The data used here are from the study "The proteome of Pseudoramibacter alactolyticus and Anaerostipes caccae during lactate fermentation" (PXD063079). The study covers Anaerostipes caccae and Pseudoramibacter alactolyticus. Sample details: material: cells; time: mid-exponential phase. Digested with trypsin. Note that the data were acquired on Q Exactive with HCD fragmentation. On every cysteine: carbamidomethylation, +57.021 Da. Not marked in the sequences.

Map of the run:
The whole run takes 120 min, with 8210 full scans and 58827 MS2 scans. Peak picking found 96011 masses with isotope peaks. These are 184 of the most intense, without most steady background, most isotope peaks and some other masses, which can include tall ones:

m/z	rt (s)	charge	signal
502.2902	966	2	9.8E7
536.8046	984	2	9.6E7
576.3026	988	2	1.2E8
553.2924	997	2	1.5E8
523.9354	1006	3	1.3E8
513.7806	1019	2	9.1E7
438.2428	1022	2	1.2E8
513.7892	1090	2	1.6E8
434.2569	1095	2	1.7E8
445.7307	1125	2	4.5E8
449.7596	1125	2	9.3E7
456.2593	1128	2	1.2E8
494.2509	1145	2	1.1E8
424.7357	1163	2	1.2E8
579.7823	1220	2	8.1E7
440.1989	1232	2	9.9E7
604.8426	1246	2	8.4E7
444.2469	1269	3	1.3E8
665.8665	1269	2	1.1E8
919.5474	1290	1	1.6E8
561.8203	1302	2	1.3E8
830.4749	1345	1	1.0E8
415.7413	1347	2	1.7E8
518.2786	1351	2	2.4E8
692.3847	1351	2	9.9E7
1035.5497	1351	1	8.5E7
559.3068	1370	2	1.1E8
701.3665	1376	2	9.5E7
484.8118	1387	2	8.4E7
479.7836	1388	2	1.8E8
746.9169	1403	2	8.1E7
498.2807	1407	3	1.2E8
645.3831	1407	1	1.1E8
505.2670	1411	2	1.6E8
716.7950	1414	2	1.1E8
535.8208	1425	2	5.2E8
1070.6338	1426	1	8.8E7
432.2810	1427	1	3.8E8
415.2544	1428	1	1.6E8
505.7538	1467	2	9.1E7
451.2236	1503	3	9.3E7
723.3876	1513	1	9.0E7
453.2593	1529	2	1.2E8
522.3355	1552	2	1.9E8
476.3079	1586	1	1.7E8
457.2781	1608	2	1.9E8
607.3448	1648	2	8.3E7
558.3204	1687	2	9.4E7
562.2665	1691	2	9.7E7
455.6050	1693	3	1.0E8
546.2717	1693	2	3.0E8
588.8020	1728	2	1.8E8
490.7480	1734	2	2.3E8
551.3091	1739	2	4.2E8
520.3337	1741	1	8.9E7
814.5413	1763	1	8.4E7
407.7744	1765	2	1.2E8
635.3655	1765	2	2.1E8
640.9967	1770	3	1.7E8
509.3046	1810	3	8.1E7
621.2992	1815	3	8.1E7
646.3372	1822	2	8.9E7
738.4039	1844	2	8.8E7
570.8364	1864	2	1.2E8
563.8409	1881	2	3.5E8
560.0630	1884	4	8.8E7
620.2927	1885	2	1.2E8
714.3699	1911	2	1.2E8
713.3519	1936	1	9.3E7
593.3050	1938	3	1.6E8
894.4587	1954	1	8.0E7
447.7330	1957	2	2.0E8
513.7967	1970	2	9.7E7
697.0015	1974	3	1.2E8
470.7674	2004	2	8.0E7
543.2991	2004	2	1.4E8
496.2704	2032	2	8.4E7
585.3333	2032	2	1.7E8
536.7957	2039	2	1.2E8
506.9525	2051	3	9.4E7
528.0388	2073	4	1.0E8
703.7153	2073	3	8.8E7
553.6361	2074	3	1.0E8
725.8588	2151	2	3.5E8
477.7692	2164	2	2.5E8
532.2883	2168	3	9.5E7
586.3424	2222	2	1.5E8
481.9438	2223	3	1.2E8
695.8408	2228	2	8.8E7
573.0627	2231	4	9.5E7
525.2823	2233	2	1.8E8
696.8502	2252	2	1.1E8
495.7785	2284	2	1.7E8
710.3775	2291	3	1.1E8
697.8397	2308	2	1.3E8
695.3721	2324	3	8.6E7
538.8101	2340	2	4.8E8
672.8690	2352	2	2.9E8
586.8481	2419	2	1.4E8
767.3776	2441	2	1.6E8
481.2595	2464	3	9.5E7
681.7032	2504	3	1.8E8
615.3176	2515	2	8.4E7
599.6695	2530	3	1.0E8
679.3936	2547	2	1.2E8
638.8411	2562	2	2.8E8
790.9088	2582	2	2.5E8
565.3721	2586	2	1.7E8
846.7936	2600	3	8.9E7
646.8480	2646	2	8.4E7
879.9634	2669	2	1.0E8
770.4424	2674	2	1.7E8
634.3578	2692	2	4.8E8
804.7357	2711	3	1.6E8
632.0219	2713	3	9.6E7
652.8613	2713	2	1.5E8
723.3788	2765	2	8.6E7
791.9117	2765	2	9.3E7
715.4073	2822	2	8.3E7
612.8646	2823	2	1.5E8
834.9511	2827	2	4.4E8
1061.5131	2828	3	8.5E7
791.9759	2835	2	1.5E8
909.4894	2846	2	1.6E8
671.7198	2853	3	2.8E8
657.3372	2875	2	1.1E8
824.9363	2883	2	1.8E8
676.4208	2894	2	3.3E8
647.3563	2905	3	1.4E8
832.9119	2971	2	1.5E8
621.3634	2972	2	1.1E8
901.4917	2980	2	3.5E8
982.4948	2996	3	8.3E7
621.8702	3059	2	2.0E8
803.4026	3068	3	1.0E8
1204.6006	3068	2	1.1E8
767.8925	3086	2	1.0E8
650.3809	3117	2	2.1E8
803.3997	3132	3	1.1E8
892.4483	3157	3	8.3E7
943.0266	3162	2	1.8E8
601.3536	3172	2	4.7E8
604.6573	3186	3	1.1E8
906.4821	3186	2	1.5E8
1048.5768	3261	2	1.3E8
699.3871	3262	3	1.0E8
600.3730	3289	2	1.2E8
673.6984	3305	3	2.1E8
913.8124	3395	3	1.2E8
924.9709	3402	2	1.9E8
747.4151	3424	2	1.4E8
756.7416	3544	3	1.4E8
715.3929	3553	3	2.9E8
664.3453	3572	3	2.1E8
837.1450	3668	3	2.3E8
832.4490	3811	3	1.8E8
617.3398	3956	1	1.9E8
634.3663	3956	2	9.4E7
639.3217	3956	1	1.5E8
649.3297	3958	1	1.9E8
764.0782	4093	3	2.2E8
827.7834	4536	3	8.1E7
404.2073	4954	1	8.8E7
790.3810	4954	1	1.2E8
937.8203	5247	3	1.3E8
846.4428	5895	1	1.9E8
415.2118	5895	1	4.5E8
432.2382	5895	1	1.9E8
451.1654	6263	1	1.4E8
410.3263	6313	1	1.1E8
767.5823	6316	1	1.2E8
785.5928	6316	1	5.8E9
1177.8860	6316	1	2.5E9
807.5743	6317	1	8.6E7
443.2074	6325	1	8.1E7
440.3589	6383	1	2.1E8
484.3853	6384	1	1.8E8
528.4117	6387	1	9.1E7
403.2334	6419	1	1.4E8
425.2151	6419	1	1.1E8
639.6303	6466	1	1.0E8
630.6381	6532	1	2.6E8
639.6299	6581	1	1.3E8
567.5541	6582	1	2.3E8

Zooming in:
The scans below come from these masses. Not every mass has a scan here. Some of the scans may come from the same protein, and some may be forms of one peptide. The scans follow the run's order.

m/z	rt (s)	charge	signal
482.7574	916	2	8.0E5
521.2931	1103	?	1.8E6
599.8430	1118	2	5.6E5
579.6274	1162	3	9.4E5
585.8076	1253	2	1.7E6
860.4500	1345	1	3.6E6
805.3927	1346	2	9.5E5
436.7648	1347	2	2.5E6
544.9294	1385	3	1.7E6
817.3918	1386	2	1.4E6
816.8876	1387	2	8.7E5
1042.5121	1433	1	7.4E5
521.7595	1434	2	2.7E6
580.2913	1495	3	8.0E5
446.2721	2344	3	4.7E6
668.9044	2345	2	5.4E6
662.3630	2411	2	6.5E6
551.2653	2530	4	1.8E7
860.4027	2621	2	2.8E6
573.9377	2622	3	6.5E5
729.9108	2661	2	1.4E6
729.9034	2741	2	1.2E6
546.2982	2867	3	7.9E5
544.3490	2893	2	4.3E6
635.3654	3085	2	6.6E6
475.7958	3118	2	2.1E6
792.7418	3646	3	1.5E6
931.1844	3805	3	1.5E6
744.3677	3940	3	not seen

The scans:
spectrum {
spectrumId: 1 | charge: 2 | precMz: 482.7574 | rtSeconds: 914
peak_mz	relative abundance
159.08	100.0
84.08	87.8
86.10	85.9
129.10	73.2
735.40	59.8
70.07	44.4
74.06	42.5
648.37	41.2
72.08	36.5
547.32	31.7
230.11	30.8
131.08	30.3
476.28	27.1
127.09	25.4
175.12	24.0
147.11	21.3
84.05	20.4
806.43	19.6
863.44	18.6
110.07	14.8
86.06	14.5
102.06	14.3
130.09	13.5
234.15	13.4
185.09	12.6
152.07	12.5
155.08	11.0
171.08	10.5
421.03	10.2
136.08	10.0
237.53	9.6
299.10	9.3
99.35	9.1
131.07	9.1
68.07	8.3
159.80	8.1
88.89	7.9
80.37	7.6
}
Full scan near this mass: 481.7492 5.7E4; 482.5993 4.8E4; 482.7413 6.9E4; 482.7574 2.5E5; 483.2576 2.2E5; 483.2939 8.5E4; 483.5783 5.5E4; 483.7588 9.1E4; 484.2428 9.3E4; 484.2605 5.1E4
Peak assignments: a1 = 74.06, Imm-L/I = 86.10, a2 = 131.08, b2 = 159.08, y1 = 175.12, b3 = 230.11, y4 = 476.28, y5 = 547.32, y6 = 648.37, y7 = 735.40, y8 = 806.43, y9 = 863.44
Best candidate: TGASTATISR
Match confidence: 99%
Could also be: none
Protein: TrpR family protein YerC/YecD (ANACAC_03700, B0MJ88, Anaerostipes caccae)

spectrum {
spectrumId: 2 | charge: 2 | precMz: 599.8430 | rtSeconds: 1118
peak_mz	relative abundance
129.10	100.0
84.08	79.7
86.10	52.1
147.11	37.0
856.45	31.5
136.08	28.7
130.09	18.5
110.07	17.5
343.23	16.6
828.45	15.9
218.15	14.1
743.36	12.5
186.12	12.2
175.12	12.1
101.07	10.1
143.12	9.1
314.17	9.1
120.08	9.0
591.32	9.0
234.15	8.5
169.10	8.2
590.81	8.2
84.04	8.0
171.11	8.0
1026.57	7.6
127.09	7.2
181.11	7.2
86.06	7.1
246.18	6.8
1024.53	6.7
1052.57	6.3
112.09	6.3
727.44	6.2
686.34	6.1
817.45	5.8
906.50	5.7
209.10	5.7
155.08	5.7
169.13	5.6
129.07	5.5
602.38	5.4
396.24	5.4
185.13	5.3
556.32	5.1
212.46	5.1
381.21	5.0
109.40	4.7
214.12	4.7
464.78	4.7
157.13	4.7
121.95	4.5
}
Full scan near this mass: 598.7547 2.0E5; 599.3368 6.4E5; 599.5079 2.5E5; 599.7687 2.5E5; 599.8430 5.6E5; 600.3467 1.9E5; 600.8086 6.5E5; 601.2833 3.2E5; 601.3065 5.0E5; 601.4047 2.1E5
Peak assignments: Imm-E-H2O = 84.04, Imm-K-NH3 = 84.08, Imm-L/I = 86.10, Imm-R-NH3 = 112.09, y1-H2O = 129.10, y1-NH3 = 130.09, y1 = 147.11, y2 = 246.18, y3 = 343.23, b6 = 686.34, b7 = 743.36, b8 = 856.45, b10 = 1052.57
Best candidate: RVEEATGLPVK
Match confidence: 90%
Could also be: none
Protein: Methylglyoxal synthase (mgsA, B0MGH0, Anaerostipes caccae)

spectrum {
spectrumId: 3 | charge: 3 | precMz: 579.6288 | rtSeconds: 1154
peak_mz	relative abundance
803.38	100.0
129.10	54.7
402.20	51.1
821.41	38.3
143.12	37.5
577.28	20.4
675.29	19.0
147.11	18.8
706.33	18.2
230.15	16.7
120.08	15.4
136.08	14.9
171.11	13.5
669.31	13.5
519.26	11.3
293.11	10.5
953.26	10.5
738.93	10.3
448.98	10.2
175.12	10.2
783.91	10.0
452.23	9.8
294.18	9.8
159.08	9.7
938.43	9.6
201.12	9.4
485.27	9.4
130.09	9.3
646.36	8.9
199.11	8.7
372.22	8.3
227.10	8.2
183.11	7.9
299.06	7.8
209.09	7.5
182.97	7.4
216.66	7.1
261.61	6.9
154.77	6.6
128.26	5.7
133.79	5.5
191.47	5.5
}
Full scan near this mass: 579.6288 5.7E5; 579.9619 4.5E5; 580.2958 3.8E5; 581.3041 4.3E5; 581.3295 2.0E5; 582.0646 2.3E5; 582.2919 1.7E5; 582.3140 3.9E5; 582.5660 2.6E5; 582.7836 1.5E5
Peak assignments: y1-H2O = 129.10, y1-NH3 = 130.09, Imm-Y = 136.08, a2 = 143.12, y1 = 147.11, b2 = 171.11, int(PE-CO) = 199.11, int(PE-H2O) = 209.09, int(PE) = 227.10, int(TK) = 230.15, int(YE) = 293.11, y6++ = 402.20, y4 = 577.28, y10++ = 669.31, y5 = 706.33, y6 = 803.38, b7 = 821.41
Best candidate: GITKYEELPENCRK
Match confidence: 99%
Could also be: none
Protein: Adenylosuccinate synthetase (purA, B0MBL3, Anaerostipes caccae)

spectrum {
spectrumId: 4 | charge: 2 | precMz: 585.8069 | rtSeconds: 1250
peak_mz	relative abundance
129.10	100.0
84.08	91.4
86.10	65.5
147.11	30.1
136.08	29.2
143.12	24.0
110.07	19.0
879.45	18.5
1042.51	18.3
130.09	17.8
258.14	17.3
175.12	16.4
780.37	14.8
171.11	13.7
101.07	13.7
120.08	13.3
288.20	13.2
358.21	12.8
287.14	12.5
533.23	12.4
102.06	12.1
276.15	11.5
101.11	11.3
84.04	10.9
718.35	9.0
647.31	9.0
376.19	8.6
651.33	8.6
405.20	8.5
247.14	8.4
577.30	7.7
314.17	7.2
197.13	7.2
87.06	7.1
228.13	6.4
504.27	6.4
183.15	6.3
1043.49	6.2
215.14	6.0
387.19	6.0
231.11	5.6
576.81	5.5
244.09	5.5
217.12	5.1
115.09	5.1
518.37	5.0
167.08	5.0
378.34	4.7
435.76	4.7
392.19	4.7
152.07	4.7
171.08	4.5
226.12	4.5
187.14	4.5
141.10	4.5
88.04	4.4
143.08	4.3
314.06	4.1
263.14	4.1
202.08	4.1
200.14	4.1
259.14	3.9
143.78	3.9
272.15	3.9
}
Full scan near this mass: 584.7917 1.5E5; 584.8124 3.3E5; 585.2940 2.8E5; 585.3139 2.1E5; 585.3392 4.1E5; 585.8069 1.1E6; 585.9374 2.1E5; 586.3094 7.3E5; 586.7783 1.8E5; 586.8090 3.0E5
Peak assignments: Imm-E-H2O = 84.04, Imm-K-NH3 = 84.08, a1 = 101.11, Imm-E = 102.06, Imm-F = 120.08, y1-H2O = 129.10, y1-NH3 = 130.09, Imm-Y = 136.08, y1 = 147.11, y2-H2O = 258.14, y2 = 276.15, int(VEF) = 376.19, y3-H2O = 387.19, y3 = 405.20, y4 = 504.27, precursor-NH3++ = 577.30, y5 = 651.33, y6 = 780.37, y7 = 879.45, y8 = 1042.51
Best candidate: KYVEFVEEK
Match confidence: 99%
Could also be: none
Protein: Adenylosuccinate synthetase (purA, B0MBL3, Anaerostipes caccae)

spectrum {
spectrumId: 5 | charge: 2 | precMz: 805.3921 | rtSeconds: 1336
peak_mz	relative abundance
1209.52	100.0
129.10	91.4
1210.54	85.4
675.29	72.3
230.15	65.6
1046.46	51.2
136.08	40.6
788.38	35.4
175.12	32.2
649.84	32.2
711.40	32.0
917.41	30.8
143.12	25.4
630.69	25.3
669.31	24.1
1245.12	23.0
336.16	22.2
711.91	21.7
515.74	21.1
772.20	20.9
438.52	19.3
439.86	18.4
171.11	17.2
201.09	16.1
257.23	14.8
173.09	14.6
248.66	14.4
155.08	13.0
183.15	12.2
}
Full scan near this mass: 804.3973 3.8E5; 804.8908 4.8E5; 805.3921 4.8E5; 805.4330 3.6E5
Peak assignments: Imm-Y = 136.08, a2 = 143.12, b2 = 171.11, y1 = 175.12, int(TK) = 230.15, y10++ = 669.31, y5 = 675.29, y6 = 788.38, y7 = 917.41, y8 = 1046.46, y9 = 1209.52
Best candidate: GITKYEELPENCR via the M+1 peak
Match confidence: 99%
Could also be: none
Protein: Adenylosuccinate synthetase (purA, B0MBL3, Anaerostipes caccae)

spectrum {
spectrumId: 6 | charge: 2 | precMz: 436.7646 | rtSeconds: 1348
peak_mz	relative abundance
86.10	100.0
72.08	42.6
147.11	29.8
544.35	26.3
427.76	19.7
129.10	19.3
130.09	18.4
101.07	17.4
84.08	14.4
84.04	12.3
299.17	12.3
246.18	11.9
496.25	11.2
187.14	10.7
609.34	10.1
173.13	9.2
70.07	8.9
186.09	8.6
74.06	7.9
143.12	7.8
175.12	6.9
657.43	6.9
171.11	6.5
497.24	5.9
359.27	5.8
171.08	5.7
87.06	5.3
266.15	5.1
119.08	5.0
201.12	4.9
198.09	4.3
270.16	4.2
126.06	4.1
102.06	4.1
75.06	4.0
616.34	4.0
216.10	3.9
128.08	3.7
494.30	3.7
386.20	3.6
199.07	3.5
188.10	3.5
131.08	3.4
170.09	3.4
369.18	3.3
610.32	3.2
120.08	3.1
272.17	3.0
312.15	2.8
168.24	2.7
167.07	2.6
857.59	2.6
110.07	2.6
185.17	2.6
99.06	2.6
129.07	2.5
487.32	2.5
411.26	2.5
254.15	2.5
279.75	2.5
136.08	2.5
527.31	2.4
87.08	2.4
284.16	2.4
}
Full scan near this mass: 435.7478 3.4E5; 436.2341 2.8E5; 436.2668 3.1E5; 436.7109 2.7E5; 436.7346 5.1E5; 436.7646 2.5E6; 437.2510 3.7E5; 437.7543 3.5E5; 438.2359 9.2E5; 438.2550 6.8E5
Peak assignments: Imm-V = 72.08, Imm-Q-NH3 = 84.04, Imm-K-NH3 = 84.08, Imm-L/I = 86.10, a1 = 101.07, y1-H2O = 129.10, y1-NH3 = 130.09, int(LG-CO) = 143.12, y1 = 147.11, int(LG) = 171.11, int(SL-CO) = 173.13, int(GQ) = 186.09, a2 = 188.10, b2-H2O = 198.09, b2-NH3 = 199.07, int(SL) = 201.12, b2 = 216.10, y2 = 246.18, int(LGQ) = 299.17, b3-NH3 = 312.15, y3 = 359.27, b4-NH3 = 369.18, b4 = 386.20, precursor-H2O++ = 427.76, y4 = 487.32, b5-H2O = 496.25, b5-NH3 = 497.24, y5-NH3 = 527.31, y5 = 544.35, b6-H2O = 609.34, b6-NH3 = 610.32, y6 = 657.43
Best candidate: QSLGQLVK
Match confidence: 99%
Could also be: none
Protein: Phosphoglucosamine mutase (glmM, B0MGA4, Anaerostipes caccae)

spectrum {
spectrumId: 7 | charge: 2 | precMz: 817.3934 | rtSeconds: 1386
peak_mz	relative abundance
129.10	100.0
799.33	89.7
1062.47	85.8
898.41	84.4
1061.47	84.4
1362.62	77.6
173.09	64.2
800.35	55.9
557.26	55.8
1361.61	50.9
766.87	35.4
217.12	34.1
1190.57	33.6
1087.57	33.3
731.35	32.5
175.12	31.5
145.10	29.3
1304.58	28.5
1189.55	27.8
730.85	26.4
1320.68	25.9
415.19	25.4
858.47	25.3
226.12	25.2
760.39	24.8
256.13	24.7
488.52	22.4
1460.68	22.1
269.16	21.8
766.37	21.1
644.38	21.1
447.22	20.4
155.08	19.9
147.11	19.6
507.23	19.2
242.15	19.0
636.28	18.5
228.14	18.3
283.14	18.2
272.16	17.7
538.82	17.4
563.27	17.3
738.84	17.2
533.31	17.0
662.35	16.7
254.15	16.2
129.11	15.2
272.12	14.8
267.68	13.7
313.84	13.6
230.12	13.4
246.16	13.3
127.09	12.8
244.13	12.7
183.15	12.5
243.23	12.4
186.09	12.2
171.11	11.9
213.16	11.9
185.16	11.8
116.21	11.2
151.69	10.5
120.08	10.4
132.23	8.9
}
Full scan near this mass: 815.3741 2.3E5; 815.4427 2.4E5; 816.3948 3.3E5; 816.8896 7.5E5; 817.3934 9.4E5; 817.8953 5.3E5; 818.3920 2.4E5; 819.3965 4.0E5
Peak assignments: a2 = 145.10, b2-H2O = 155.08, b2 = 173.09, y1 = 175.12, int(AVG) = 228.14, b3-H2O = 254.15, int(VGD) = 272.12, b3 = 272.16, y4 = 507.23, y5 = 636.28, y12++ = 730.85, y12++ 13C = 731.35, y6 = 799.33, y7 = 898.41, y8 = 1061.47, y8 13C = 1062.47, y10 = 1304.58, y11 = 1361.61, y11 13C = 1362.62, y12 = 1460.68
Best candidate: TAVGDKYVYENMSR via the M+1 peak
Match confidence: 99%
Could also be: none
Protein: Phosphoglucosamine mutase (glmM, B0MGA4, Anaerostipes caccae)

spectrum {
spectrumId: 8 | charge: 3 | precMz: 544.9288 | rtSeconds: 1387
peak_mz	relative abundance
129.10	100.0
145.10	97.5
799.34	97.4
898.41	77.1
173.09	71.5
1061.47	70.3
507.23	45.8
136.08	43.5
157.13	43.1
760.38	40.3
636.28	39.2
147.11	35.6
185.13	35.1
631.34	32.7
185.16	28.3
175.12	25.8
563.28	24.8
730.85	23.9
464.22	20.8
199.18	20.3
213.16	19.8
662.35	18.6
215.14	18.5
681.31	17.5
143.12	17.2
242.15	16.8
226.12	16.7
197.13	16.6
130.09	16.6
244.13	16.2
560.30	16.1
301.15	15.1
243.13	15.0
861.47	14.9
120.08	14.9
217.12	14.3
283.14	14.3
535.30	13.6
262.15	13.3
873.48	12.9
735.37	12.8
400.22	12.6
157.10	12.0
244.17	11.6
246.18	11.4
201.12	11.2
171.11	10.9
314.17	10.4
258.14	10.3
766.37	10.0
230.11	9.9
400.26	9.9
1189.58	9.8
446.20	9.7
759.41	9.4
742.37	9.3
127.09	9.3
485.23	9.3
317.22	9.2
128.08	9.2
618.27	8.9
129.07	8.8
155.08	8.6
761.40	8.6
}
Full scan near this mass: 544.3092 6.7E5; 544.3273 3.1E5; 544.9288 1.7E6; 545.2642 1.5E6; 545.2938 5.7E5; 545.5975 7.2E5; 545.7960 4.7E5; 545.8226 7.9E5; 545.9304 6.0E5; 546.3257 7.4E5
Peak assignments: int(VG-CO) = 129.10, Imm-Y = 136.08, int(AV-CO) = 143.12, a2 = 145.10, b2-H2O = 155.08, int(VG) = 157.10, int(AV) = 171.11, b2 = 173.09, y1 = 175.12, int(DK) = 244.13, a3 = 244.17, y2 = 262.15, int(GDK) = 301.15, int(VGDK) = 400.22, int(GDKY) = 464.22, y4 = 507.23, y5-H2O = 618.27, y5 = 636.28, y11++ = 681.31, y12++ = 730.85, b7 = 735.37, y13++ = 766.37, y6 = 799.34, y7 = 898.41, y8 = 1061.47, y9 = 1189.58
Best candidate: TAVGDKYVYENMSR
Match confidence: 99%
Could also be: none
Protein: Phosphoglucosamine mutase (glmM, B0MGA4, Anaerostipes caccae)

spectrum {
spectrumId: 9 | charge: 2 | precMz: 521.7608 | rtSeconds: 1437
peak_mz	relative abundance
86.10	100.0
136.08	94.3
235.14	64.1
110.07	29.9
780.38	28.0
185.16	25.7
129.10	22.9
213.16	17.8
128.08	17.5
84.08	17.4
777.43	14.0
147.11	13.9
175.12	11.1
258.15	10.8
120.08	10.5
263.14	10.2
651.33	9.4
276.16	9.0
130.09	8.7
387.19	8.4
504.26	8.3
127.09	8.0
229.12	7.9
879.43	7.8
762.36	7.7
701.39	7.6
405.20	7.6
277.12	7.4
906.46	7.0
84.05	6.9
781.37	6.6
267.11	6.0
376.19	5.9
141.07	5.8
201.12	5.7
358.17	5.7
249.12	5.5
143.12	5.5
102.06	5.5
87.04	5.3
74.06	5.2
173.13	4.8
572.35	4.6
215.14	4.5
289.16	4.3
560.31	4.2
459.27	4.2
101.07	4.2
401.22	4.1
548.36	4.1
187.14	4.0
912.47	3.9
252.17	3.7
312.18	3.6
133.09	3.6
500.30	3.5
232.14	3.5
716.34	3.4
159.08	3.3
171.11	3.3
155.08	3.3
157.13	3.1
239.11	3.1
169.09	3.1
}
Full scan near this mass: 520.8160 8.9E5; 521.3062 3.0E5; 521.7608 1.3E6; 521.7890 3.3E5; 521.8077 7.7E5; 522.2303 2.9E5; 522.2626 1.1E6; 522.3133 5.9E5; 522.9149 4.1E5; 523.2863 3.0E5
Compared with scan 4, this peptide measures about 128.09 Da lighter. Recurring here: that scan's y1, y2, y3, y4, y5, y6 and y7.
Peak assignments: Imm-E-H2O = 84.05, Imm-K-NH3 = 84.08, Imm-E = 102.06, Imm-F = 120.08, y1-H2O = 129.10, y1-NH3 = 130.09, Imm-Y = 136.08, y1 = 147.11, a2 = 235.14, y2-H2O = 258.15, b2 = 263.14, y2 = 276.16, int(VEF-H2O) = 358.17, int(VEF) = 376.19, y3-H2O = 387.19, y3 = 405.20, y4 = 504.26, y5 = 651.33, y6-H2O = 762.36, y6 = 780.38, y7 = 879.43
Best candidate: YVEFVEEK
Match confidence: 99%
Could also be: none
Protein: Adenylosuccinate synthetase (purA, B0MBL3, Anaerostipes caccae)

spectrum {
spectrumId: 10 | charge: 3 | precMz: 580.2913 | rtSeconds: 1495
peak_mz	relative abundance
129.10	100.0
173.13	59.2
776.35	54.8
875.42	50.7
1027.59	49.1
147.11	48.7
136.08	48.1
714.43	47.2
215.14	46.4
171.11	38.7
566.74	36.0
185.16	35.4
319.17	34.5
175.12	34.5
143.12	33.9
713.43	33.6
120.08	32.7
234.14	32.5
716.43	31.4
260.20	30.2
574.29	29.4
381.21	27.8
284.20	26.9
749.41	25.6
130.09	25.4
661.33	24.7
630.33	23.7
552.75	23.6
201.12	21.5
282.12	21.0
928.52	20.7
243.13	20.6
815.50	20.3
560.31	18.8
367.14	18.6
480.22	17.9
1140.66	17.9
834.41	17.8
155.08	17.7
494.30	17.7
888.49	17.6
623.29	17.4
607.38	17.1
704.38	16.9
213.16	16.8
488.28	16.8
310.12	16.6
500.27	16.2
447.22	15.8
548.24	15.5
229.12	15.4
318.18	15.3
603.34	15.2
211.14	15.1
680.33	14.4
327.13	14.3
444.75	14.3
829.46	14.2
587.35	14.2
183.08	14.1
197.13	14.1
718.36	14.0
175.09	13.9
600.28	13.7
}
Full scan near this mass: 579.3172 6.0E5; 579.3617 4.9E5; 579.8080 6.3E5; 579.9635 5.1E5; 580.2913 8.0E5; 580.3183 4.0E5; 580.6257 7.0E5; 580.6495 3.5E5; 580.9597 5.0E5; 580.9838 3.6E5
Peak assignments: Imm-F = 120.08, y1-H2O = 129.10, y1-NH3 = 130.09, y1 = 147.11, y2 = 234.14, a3 = 282.12, b3 = 310.12, b4 = 367.14, y3 = 381.21, y8++ = 444.75, b5 = 480.22, y4 = 494.30, y9-NH3++ = 500.27, b12++ = 566.74, precursor-H2O+++ = 574.29, y5 = 607.38, b13++ = 623.29, y12++ = 630.33, y8 = 888.49
Best candidate: N[Deamidated]GHGLGGEQSGHIIFSK
Match confidence: 95%
Could also be: none
Protein: Phosphoglucosamine mutase (glmM, B0MGA4, Anaerostipes caccae)

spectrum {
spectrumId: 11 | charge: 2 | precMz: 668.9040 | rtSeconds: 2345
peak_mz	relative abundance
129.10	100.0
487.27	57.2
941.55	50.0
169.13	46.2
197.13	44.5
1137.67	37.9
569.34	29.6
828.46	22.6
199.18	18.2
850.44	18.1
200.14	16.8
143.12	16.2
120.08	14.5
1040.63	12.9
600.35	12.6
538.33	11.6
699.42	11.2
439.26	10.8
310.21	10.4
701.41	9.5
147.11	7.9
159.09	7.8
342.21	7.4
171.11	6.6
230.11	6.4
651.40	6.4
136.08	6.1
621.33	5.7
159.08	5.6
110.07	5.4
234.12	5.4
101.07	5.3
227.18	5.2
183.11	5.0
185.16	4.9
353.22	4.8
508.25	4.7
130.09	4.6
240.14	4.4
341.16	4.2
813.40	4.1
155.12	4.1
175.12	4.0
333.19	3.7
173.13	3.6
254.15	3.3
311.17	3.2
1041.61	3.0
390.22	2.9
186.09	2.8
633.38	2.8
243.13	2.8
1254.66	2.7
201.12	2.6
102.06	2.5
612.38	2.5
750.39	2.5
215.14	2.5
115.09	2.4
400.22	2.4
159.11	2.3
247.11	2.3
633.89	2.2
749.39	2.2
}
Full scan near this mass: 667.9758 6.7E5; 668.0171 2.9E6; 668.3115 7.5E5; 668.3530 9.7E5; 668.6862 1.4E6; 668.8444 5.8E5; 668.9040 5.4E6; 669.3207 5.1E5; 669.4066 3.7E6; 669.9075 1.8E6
Peak assignments: Imm-E = 102.06, y1-H2O = 129.10, y1-NH3 = 130.09, y1 = 147.11, Imm-W = 159.09, b2-NH3 = 183.11, b2 = 200.14, int(PVI) = 310.21, y2 = 333.19, int(PGW) = 341.16, int(VIE) = 342.21, y3 = 390.22, int(PVIE) = 439.26, y4 = 487.27, int(PVIEV) = 538.33, y10++ = 569.34, y5 = 600.35, y11++ = 633.38, y6 = 699.42, y7 = 828.46, y8 = 941.55, y10 = 1137.67
Best candidate: AKPVIEVLPGWK
Match confidence: 99%
Could also be: none
Protein: Adenylosuccinate synthetase (purA, B0MBL3, Anaerostipes caccae)

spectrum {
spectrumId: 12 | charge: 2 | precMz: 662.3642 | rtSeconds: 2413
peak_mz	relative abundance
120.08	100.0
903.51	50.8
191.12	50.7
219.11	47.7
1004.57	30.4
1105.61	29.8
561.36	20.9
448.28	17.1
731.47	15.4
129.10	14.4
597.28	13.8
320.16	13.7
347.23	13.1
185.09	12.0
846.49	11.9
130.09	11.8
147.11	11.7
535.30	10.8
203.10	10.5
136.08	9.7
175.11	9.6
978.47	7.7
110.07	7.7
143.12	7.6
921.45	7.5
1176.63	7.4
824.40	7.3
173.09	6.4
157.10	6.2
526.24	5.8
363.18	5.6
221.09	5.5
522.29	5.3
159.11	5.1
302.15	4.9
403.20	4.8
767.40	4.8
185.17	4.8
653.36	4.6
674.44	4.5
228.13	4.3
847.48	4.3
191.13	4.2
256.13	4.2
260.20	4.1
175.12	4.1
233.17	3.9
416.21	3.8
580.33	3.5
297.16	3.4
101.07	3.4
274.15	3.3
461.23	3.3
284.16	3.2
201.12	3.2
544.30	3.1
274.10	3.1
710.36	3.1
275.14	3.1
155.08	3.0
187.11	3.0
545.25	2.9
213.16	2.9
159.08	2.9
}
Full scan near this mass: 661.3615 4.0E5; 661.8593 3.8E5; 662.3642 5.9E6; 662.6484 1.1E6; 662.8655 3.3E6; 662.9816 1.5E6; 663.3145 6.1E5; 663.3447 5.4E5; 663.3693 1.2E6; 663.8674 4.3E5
Peak assignments: Imm-F = 120.08, y1-H2O = 129.10, y1-NH3 = 130.09, y1 = 147.11, int(AT-H2O) = 155.08, int(TG) = 159.08, int(AT) = 173.09, int(TT-CO) = 175.11, int(TT-H2O) = 185.09, a2 = 191.12, int(SL) = 201.12, int(TT) = 203.10, b2 = 219.11, y2 = 260.20, b3-H2O = 302.15, b3 = 320.16, y3 = 347.23, b4-H2O = 403.20, y4 = 448.28, y11-H2O++ = 544.30, y5 = 561.36, precursor-H2O++ = 653.36, y6 = 674.44, y7 = 731.47, y8 = 846.49, y9 = 903.51, y10 = 1004.57, y11 = 1105.61
Best candidate: FATTGDGILTSLK
Match confidence: 99%
Could also be: none
Protein: Phosphoglucosamine mutase (glmM, B0MGA4, Anaerostipes caccae)

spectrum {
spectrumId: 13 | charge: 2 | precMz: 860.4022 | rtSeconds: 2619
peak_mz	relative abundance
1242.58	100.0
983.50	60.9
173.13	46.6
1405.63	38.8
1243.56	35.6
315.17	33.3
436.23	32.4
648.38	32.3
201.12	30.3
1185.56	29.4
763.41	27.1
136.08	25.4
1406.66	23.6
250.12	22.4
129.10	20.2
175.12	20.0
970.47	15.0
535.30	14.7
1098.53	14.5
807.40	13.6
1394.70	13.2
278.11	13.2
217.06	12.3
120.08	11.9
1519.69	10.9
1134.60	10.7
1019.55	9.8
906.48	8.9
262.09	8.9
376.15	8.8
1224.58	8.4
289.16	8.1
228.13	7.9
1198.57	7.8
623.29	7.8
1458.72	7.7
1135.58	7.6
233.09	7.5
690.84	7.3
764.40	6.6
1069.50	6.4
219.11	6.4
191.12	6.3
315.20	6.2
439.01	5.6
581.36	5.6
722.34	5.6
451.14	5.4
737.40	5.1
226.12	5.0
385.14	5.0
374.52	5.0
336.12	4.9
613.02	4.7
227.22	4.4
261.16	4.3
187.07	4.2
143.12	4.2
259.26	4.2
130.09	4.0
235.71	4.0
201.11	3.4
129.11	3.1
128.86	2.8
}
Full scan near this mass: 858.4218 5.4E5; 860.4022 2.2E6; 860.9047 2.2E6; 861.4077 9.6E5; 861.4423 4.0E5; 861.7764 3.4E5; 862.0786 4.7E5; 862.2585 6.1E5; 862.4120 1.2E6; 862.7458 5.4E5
Peak assignments: Imm-F = 120.08, Imm-Y = 136.08, a2 = 173.13, y1 = 175.12, b2 = 201.12, int(LN) = 228.13, int(NY-CO) = 250.12, int(NY) = 278.11, y2 = 289.16, b3 = 315.17, y3 = 436.23, y4 = 535.30, y5 = 648.38, y6 = 763.41, y8 = 983.50, y9 = 1098.53, y10 = 1185.56, y11-H2O = 1224.58, y11 = 1242.58, y13 = 1519.69
Best candidate: SLNYGSDGYDLVFNR
Match confidence: 99%
Could also be: none
Protein: TrpR family protein YerC/YecD (ANACAC_03700, B0MJ88, Anaerostipes caccae)

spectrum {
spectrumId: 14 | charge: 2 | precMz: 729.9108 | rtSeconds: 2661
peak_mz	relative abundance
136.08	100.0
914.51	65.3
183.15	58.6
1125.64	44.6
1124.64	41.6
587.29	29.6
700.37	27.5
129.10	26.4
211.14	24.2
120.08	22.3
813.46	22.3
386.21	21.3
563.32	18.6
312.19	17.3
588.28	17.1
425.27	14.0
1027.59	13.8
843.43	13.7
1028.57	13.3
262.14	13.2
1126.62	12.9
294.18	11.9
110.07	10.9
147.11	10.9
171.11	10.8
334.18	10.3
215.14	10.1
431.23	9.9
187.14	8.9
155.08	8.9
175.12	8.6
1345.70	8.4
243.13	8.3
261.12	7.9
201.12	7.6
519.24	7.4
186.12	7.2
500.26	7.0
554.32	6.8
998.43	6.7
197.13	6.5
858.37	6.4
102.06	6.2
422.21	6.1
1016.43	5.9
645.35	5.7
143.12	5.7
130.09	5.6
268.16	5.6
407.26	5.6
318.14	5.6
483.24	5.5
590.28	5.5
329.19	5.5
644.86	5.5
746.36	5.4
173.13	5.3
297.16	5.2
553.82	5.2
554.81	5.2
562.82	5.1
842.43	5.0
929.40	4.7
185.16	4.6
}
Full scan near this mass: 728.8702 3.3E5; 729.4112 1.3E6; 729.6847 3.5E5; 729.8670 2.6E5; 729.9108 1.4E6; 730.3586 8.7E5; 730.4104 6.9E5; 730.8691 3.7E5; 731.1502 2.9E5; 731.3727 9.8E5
Peak assignments: Imm-Y = 136.08, a2 = 143.12, int(GP) = 155.08, b2 = 171.11, int(IS-CO) = 173.13, y1 = 175.12, int(PI-CO) = 183.15, int(IT-CO) = 187.14, int(IT-H2O) = 197.13, int(IS) = 201.12, int(PI) = 211.14, int(IT) = 215.14, int(YP) = 261.12, int(PIT-H2O) = 294.18, int(PIT) = 312.19, int(GYP) = 318.14, y3 = 329.19, b3 = 334.18, y4 = 386.21, int(PITL) = 425.27, b4 = 431.23, y5-NH3 = 483.24, y5 = 500.26, y11-H2O++ = 553.82, y11-NH3++ = 554.32, y11++ = 562.82, y11++ 13C = 563.32, y6 = 587.29, y7 = 700.37, y8 = 813.46, y9 = 914.51, y10 = 1027.59, y11 = 1124.64, y11 13C = 1125.64
Best candidate: IGYPITLISNGPGR via the M+1 peak
Match confidence: 99%
Could also be: none
Protein: Adenylosuccinate synthetase (purA, B0MBL3, Anaerostipes caccae)

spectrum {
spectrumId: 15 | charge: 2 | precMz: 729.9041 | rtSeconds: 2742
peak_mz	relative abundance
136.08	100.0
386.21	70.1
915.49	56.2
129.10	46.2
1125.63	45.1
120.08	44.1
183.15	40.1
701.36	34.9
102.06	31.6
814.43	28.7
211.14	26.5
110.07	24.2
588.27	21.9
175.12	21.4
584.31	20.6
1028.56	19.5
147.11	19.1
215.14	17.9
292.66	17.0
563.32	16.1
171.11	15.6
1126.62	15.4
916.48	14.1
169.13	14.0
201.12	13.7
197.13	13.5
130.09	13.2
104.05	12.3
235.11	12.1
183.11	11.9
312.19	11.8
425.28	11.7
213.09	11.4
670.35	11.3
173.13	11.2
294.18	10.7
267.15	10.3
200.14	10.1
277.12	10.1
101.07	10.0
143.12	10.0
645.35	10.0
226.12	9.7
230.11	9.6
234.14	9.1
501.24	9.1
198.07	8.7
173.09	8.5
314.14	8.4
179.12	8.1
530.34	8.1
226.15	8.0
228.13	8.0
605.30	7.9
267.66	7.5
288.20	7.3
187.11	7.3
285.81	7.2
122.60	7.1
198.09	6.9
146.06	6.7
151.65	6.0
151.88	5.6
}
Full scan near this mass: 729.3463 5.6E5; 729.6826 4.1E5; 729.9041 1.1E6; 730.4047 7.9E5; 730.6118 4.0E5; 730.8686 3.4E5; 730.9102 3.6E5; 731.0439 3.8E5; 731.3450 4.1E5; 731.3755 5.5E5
Peak assignments: Imm-Y = 136.08, a2 = 143.12, b2 = 171.11, y1 = 175.12, int(PIT-H2O) = 294.18, int(PIT) = 312.19, y4 = 386.21, int(PITL) = 425.28, y5 = 501.24, y11++ = 563.32, y6 = 588.27, y7 = 701.36, y8 = 814.43, y9 = 915.49, y10 = 1028.56, y11 = 1125.63
Best candidate: IGYPITLISN[Deamidated]GPGR
Match confidence: 99%
Could also be: none
Protein: Adenylosuccinate synthetase (purA, B0MBL3, Anaerostipes caccae)

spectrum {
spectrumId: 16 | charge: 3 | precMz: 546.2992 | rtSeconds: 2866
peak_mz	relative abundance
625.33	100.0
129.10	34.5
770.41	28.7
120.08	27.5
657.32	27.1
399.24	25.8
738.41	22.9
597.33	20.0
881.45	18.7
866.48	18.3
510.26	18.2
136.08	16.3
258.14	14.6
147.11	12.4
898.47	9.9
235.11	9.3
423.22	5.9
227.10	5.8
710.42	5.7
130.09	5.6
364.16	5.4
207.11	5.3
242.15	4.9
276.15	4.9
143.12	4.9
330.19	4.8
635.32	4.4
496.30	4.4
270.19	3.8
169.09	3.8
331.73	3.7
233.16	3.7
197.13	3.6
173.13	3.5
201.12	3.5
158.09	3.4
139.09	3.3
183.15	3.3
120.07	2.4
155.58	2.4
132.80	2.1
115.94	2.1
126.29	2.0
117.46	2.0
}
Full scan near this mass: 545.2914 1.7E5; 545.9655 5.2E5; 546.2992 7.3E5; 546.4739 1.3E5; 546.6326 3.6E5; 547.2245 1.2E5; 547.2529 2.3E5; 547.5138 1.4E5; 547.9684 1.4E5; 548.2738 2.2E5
Peak assignments: Imm-F = 120.08, y1-H2O = 129.10, y1-NH3 = 130.09, y1 = 147.11, int(FS-CO) = 207.11, int(EP) = 227.10, int(FS) = 235.11, int(IQ) = 242.15, y2-H2O = 258.14, b2 = 270.19, y2 = 276.15, b3 = 399.24, y3 = 423.22, y4 = 510.26, a5 = 597.33, b5 = 625.33, y5 = 657.32, a6 = 710.42, b6 = 738.41, y6 = 770.41, b7 = 866.48, y7-NH3 = 881.45, y7 = 898.47
Best candidate: RLEPEIQLFSFEK via the M+1 peak
Match confidence: 99%
Could also be: none
Protein: Cob(I)yrinic acid a,c-diamide adenosyltransferase (ANACAC_00063, B0M936, Anaerostipes caccae)

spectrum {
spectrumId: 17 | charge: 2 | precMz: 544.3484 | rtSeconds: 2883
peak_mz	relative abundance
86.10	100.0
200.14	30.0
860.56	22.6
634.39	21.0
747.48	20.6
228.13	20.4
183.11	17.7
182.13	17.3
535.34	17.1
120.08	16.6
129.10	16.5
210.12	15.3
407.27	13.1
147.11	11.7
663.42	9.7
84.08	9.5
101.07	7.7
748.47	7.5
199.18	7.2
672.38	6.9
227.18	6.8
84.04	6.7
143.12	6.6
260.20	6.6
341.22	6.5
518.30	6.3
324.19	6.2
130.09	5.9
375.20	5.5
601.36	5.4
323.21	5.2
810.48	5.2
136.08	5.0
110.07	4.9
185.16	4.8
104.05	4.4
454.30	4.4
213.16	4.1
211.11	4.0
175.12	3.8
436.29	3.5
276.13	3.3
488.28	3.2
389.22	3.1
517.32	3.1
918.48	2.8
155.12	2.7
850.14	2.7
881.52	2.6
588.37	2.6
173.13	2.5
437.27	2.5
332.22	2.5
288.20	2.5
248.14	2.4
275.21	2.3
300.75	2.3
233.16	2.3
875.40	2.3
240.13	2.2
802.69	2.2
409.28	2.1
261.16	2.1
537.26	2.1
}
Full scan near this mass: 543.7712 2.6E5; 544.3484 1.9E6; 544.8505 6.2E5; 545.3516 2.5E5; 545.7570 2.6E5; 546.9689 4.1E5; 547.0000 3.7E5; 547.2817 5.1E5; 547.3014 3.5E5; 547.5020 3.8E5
Peak assignments: Imm-Q-NH3 = 84.04, Imm-K-NH3 = 84.08, Imm-L/I = 86.10, a1 = 101.07, Imm-F = 120.08, y1-H2O = 129.10, y1-NH3 = 130.09, y1 = 147.11, int(VI-CO) = 185.16, int(II-CO) = 199.18, a2 = 200.14, b2-H2O = 210.12, b2-NH3 = 211.11, int(VI) = 213.16, int(II) = 227.18, b2 = 228.13, int(FL-CO) = 233.16, int(QF-CO) = 248.14, y2 = 260.20, int(FL) = 261.16, int(QF) = 276.13, b3-H2O = 323.21, b3-NH3 = 324.19, b3 = 341.22, int(VQF) = 375.20, int(QFL) = 389.22, y3 = 407.27, b4-H2O = 436.29, b4-NH3 = 437.27, b4 = 454.30, y4-H2O = 517.32, y4-NH3 = 518.30, precursor-H2O++ = 535.34, y5 = 634.39, b6-H2O = 663.42, y6 = 747.48, y7 = 860.56
Best candidate: QVIIVQFLK
Match confidence: 99%
Could also be: none
Protein: Cob(I)yrinic acid a,c-diamide adenosyltransferase (ANACAC_00063, B0M936, Anaerostipes caccae)

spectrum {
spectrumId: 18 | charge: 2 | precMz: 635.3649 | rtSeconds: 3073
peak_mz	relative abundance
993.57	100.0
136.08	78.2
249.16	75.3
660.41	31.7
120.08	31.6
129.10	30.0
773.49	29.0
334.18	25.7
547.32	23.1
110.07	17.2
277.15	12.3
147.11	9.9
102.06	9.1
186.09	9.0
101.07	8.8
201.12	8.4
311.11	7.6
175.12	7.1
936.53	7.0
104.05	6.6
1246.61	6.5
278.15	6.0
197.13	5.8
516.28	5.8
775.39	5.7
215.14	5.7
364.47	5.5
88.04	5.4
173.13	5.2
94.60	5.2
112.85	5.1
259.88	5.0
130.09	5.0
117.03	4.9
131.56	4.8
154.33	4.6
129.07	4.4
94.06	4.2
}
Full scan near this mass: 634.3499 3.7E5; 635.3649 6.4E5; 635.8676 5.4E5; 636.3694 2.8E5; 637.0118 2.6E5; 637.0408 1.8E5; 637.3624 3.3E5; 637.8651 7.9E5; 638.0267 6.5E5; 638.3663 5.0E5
Peak assignments: Imm-Y = 136.08, int(IS-CO) = 173.13, y1 = 175.12, int(IS) = 201.12, a2 = 249.16, b2 = 277.15, b3 = 334.18, y5 = 547.32, y6 = 660.41, y7 = 773.49, y9 = 993.57
Best candidate: YIGYLISLATR
Match confidence: 99%
Could also be: none
Protein: Phosphoglucosamine mutase (glmM, B0MGA4, Anaerostipes caccae)

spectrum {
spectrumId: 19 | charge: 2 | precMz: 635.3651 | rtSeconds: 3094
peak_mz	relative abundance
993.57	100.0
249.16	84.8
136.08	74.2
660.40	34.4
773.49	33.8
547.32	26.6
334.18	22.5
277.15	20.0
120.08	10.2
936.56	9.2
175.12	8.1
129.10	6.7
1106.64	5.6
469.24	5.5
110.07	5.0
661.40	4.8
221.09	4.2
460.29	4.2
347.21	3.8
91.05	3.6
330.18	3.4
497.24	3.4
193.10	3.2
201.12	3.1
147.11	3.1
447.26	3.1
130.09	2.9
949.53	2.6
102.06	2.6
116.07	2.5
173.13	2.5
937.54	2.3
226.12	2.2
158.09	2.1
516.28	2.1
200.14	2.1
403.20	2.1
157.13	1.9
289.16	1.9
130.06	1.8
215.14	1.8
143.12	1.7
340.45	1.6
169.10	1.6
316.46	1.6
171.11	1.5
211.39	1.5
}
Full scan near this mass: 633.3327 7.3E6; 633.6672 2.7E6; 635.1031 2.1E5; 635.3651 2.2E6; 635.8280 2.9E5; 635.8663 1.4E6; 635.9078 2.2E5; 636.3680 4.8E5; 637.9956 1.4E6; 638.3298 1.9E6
The same precursor as scan 18 and at about the same time. Shared peaks include scan 18's b2, b3, y1, y5, y6, y7 and y9.
Peak assignments: Imm-Y = 136.08, int(IG-CO) = 143.12, y1-NH3 = 158.09, int(IG) = 171.11, int(IS-CO) = 173.13, y1 = 175.12, int(GY-CO) = 193.10, int(IS) = 201.12, int(GY) = 221.09, a2 = 249.16, b2 = 277.15, y3-NH3 = 330.18, b3 = 334.18, y3 = 347.21, int(IGYL) = 447.26, y4 = 460.29, a4 = 469.24, b4 = 497.24, y5 = 547.32, y6 = 660.40, y7 = 773.49, y8 = 936.56, y9 = 993.57
Best candidate: YIGYLISLATR
Match confidence: 99%
Could also be: none
Protein: Phosphoglucosamine mutase (glmM, B0MGA4, Anaerostipes caccae)

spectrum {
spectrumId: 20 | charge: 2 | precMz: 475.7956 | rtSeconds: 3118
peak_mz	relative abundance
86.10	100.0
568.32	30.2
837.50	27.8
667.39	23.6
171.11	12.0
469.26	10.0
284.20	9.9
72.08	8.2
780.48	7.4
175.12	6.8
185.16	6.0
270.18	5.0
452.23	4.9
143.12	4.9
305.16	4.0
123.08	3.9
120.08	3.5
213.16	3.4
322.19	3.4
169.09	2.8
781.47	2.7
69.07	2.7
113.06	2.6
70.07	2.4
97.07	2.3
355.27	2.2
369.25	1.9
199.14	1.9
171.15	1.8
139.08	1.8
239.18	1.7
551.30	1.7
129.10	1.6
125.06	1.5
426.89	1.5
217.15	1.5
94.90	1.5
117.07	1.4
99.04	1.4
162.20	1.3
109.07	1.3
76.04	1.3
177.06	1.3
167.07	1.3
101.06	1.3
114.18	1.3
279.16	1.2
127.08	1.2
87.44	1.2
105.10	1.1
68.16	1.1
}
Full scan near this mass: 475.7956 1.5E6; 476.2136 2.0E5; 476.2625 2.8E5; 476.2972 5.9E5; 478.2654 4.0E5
Peak assignments: Imm-V = 72.08, Imm-L/I = 86.10, Imm-F = 120.08, a2 = 143.12, b2 = 171.11, int(VV-CO) = 171.15, y1 = 175.12, int(LV-CO) = 185.16, int(VV) = 199.14, int(LV) = 213.16, int(GLV) = 270.18, b3 = 284.20, y2-NH3 = 305.16, y2 = 322.19, int(GLVV) = 369.25, y3-NH3 = 452.23, y3 = 469.26, y4-NH3 = 551.30, y4 = 568.32, y5 = 667.39, y6 = 780.48, y7 = 837.50
Best candidate: IGLVVFFR
Match confidence: 99%
Could also be: none
Protein: Methylglyoxal synthase (mgsA, B0MGH0, Anaerostipes caccae)

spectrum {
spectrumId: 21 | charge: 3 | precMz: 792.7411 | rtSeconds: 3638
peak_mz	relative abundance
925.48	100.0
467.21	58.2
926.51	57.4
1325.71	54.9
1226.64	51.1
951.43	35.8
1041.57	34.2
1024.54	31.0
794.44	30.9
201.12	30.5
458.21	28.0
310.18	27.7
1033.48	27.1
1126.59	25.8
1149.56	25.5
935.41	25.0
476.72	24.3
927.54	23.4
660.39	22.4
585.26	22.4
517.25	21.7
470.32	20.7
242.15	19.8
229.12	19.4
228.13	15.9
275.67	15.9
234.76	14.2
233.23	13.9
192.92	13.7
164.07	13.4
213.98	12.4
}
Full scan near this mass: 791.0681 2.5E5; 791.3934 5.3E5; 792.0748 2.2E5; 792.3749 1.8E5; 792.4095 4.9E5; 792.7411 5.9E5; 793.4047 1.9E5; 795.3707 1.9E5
Peak assignments: int(TV) = 201.12, int(LN) = 228.13, int(GAL) = 242.15, y2 = 310.18, b9-H2O++ = 467.21, y7 = 794.44, y8 = 925.48, b9 = 951.43, y9 = 1024.54, b10-NH3 = 1033.48, b11 = 1149.56, y11 = 1226.64, y12 = 1325.71
Best candidate: EHGALNNNTVVTTVMSNLGLYK via the M+1 peak
Match confidence: 85%
Could also be: anything else, 15%
Protein: Phosphoglucosamine mutase (glmM, B0MGA4, Anaerostipes caccae)

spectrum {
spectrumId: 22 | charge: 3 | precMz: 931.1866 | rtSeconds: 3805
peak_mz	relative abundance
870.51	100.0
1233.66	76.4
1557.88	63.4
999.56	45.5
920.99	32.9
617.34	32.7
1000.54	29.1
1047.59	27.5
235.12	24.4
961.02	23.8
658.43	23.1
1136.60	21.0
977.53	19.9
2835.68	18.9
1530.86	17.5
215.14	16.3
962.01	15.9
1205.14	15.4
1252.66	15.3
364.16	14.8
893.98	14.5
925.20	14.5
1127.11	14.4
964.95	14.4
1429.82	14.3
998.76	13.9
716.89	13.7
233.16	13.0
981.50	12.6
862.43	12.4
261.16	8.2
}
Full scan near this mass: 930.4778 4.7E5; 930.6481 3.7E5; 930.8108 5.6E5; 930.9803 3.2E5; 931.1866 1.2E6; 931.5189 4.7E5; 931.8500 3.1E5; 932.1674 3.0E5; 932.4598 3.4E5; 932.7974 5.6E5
Peak assignments: int(LT) = 215.14, int(PH) = 235.12, y11++ = 617.34, y6 = 658.43, y13++ = 716.89, y8 = 870.51, y17-H2O++ = 920.99, b17++ = 961.02, y9 = 999.56, b18-H2O++ = 1000.54, b9 = 1047.59, y10 = 1136.60, y11 = 1233.66, b13 = 1429.82, b14 = 1557.88
Best candidate: IGLVVFFRDPLTAQPHEPDVSALLR via the M+1 peak
Match confidence: 90%
Could also be: none
Protein: Methylglyoxal synthase (mgsA, B0MGH0, Anaerostipes caccae)

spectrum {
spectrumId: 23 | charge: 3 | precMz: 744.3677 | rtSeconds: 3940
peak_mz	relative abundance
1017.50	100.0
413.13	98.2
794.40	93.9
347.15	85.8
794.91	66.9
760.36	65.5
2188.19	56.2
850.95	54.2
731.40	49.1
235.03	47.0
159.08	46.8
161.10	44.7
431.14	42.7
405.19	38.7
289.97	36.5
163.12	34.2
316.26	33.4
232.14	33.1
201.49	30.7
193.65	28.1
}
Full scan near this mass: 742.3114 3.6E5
Peak assignments: y2 = 232.14, b4-H2O = 413.13, b4 = 431.14, y7 = 760.36, y15++ = 794.40, y16++ = 850.95, y9 = 1017.50
Best candidate: EDADVITAVEAVEKELGNDGR via the M+1 peak
Match confidence: 90%
Could also be: none
Protein: Phosphoglucosamine mutase (glmM, B0MGA4, Anaerostipes caccae)

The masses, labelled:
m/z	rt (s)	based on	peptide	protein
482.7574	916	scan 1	TGASTATISR	TrpR family protein YerC/YecD (B0MJ88)
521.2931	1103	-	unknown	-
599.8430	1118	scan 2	RVEEATGLPVK	mgsA
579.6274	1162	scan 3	GITKYEELPENCRK	purA
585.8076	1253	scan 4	KYVEFVEEK	purA
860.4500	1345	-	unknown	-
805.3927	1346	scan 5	GITKYEELPENCR via the M+1 peak	purA
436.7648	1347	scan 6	QSLGQLVK	glmM
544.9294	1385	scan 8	TAVGDKYVYENMSR	glmM
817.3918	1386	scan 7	TAVGDKYVYENMSR via the M+1 peak	glmM
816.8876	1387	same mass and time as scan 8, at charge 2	TAVGDKYVYENMSR	glmM
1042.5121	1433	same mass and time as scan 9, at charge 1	YVEFVEEK	purA
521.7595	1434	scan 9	YVEFVEEK	purA
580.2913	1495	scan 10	N[Deamidated]GHGLGGEQSGHIIFSK	glmM
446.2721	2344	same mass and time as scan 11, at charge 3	AKPVIEVLPGWK	purA
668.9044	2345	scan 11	AKPVIEVLPGWK	purA
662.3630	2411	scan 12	FATTGDGILTSLK	glmM
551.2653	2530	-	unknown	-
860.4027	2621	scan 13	SLNYGSDGYDLVFNR	TrpR family protein YerC/YecD (B0MJ88)
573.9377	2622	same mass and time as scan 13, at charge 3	SLNYGSDGYDLVFNR	TrpR family protein YerC/YecD (B0MJ88)
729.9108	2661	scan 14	IGYPITLISNGPGR via the M+1 peak	purA
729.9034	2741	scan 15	IGYPITLISN[Deamidated]GPGR	purA
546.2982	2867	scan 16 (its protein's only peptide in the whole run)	RLEPEIQLFSFEK via the M+1 peak	Cob(I)yrinic acid a,c-diamide adenosyltransferase (B0M936) (rests on one peptide)
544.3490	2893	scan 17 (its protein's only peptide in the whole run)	QVIIVQFLK	Cob(I)yrinic acid a,c-diamide adenosyltransferase (B0M936) (rests on one peptide)
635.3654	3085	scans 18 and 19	YIGYLISLATR	glmM
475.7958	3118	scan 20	IGLVVFFR	mgsA
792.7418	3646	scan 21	EHGALNNNTVVTTVMSNLGLYK via the M+1 peak	glmM
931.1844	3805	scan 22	IGLVVFFRDPLTAQPHEPDVSALLR via the M+1 peak	mgsA
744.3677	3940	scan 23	EDADVITAVEAVEKELGNDGR via the M+1 peak	glmM

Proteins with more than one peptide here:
- Scans 1 and 13: 2 peptides of TrpR family protein YerC/YecD (ANACAC_03700, B0MJ88, Anaerostipes caccae). These scans cover residues 65-74 and 78-92 of its 95 residues.
- Scans 2, 20 and 22: 3 peptides of Methylglyoxal synthase (mgsA, B0MGH0, Anaerostipes caccae). These scans cover residues 40-50 and 72-96 of its 119 residues.
- Scans 3, 4, 5, 9, 11, 14 and 15: 6 peptides of Adenylosuccinate synthetase (purA, B0MBL3, Anaerostipes caccae). These scans cover residues 367-378 and 383-418 of its 428 residues.
- Scans 6, 7, 8, 10, 12, 18, 19, 21 and 23: 7 peptides of Phosphoglucosamine mutase (glmM, B0MGA4, Anaerostipes caccae). These scans cover residues 165-175, 277-298, 310-353, 363-370 and 392-412 of its 455 residues.
- Scans 16 and 17: 2 peptides of Cob(I)yrinic acid a,c-diamide adenosyltransferase (ANACAC_00063, B0M936, Anaerostipes caccae). These scans cover residues 32-40 and 52-64 of its 162 residues.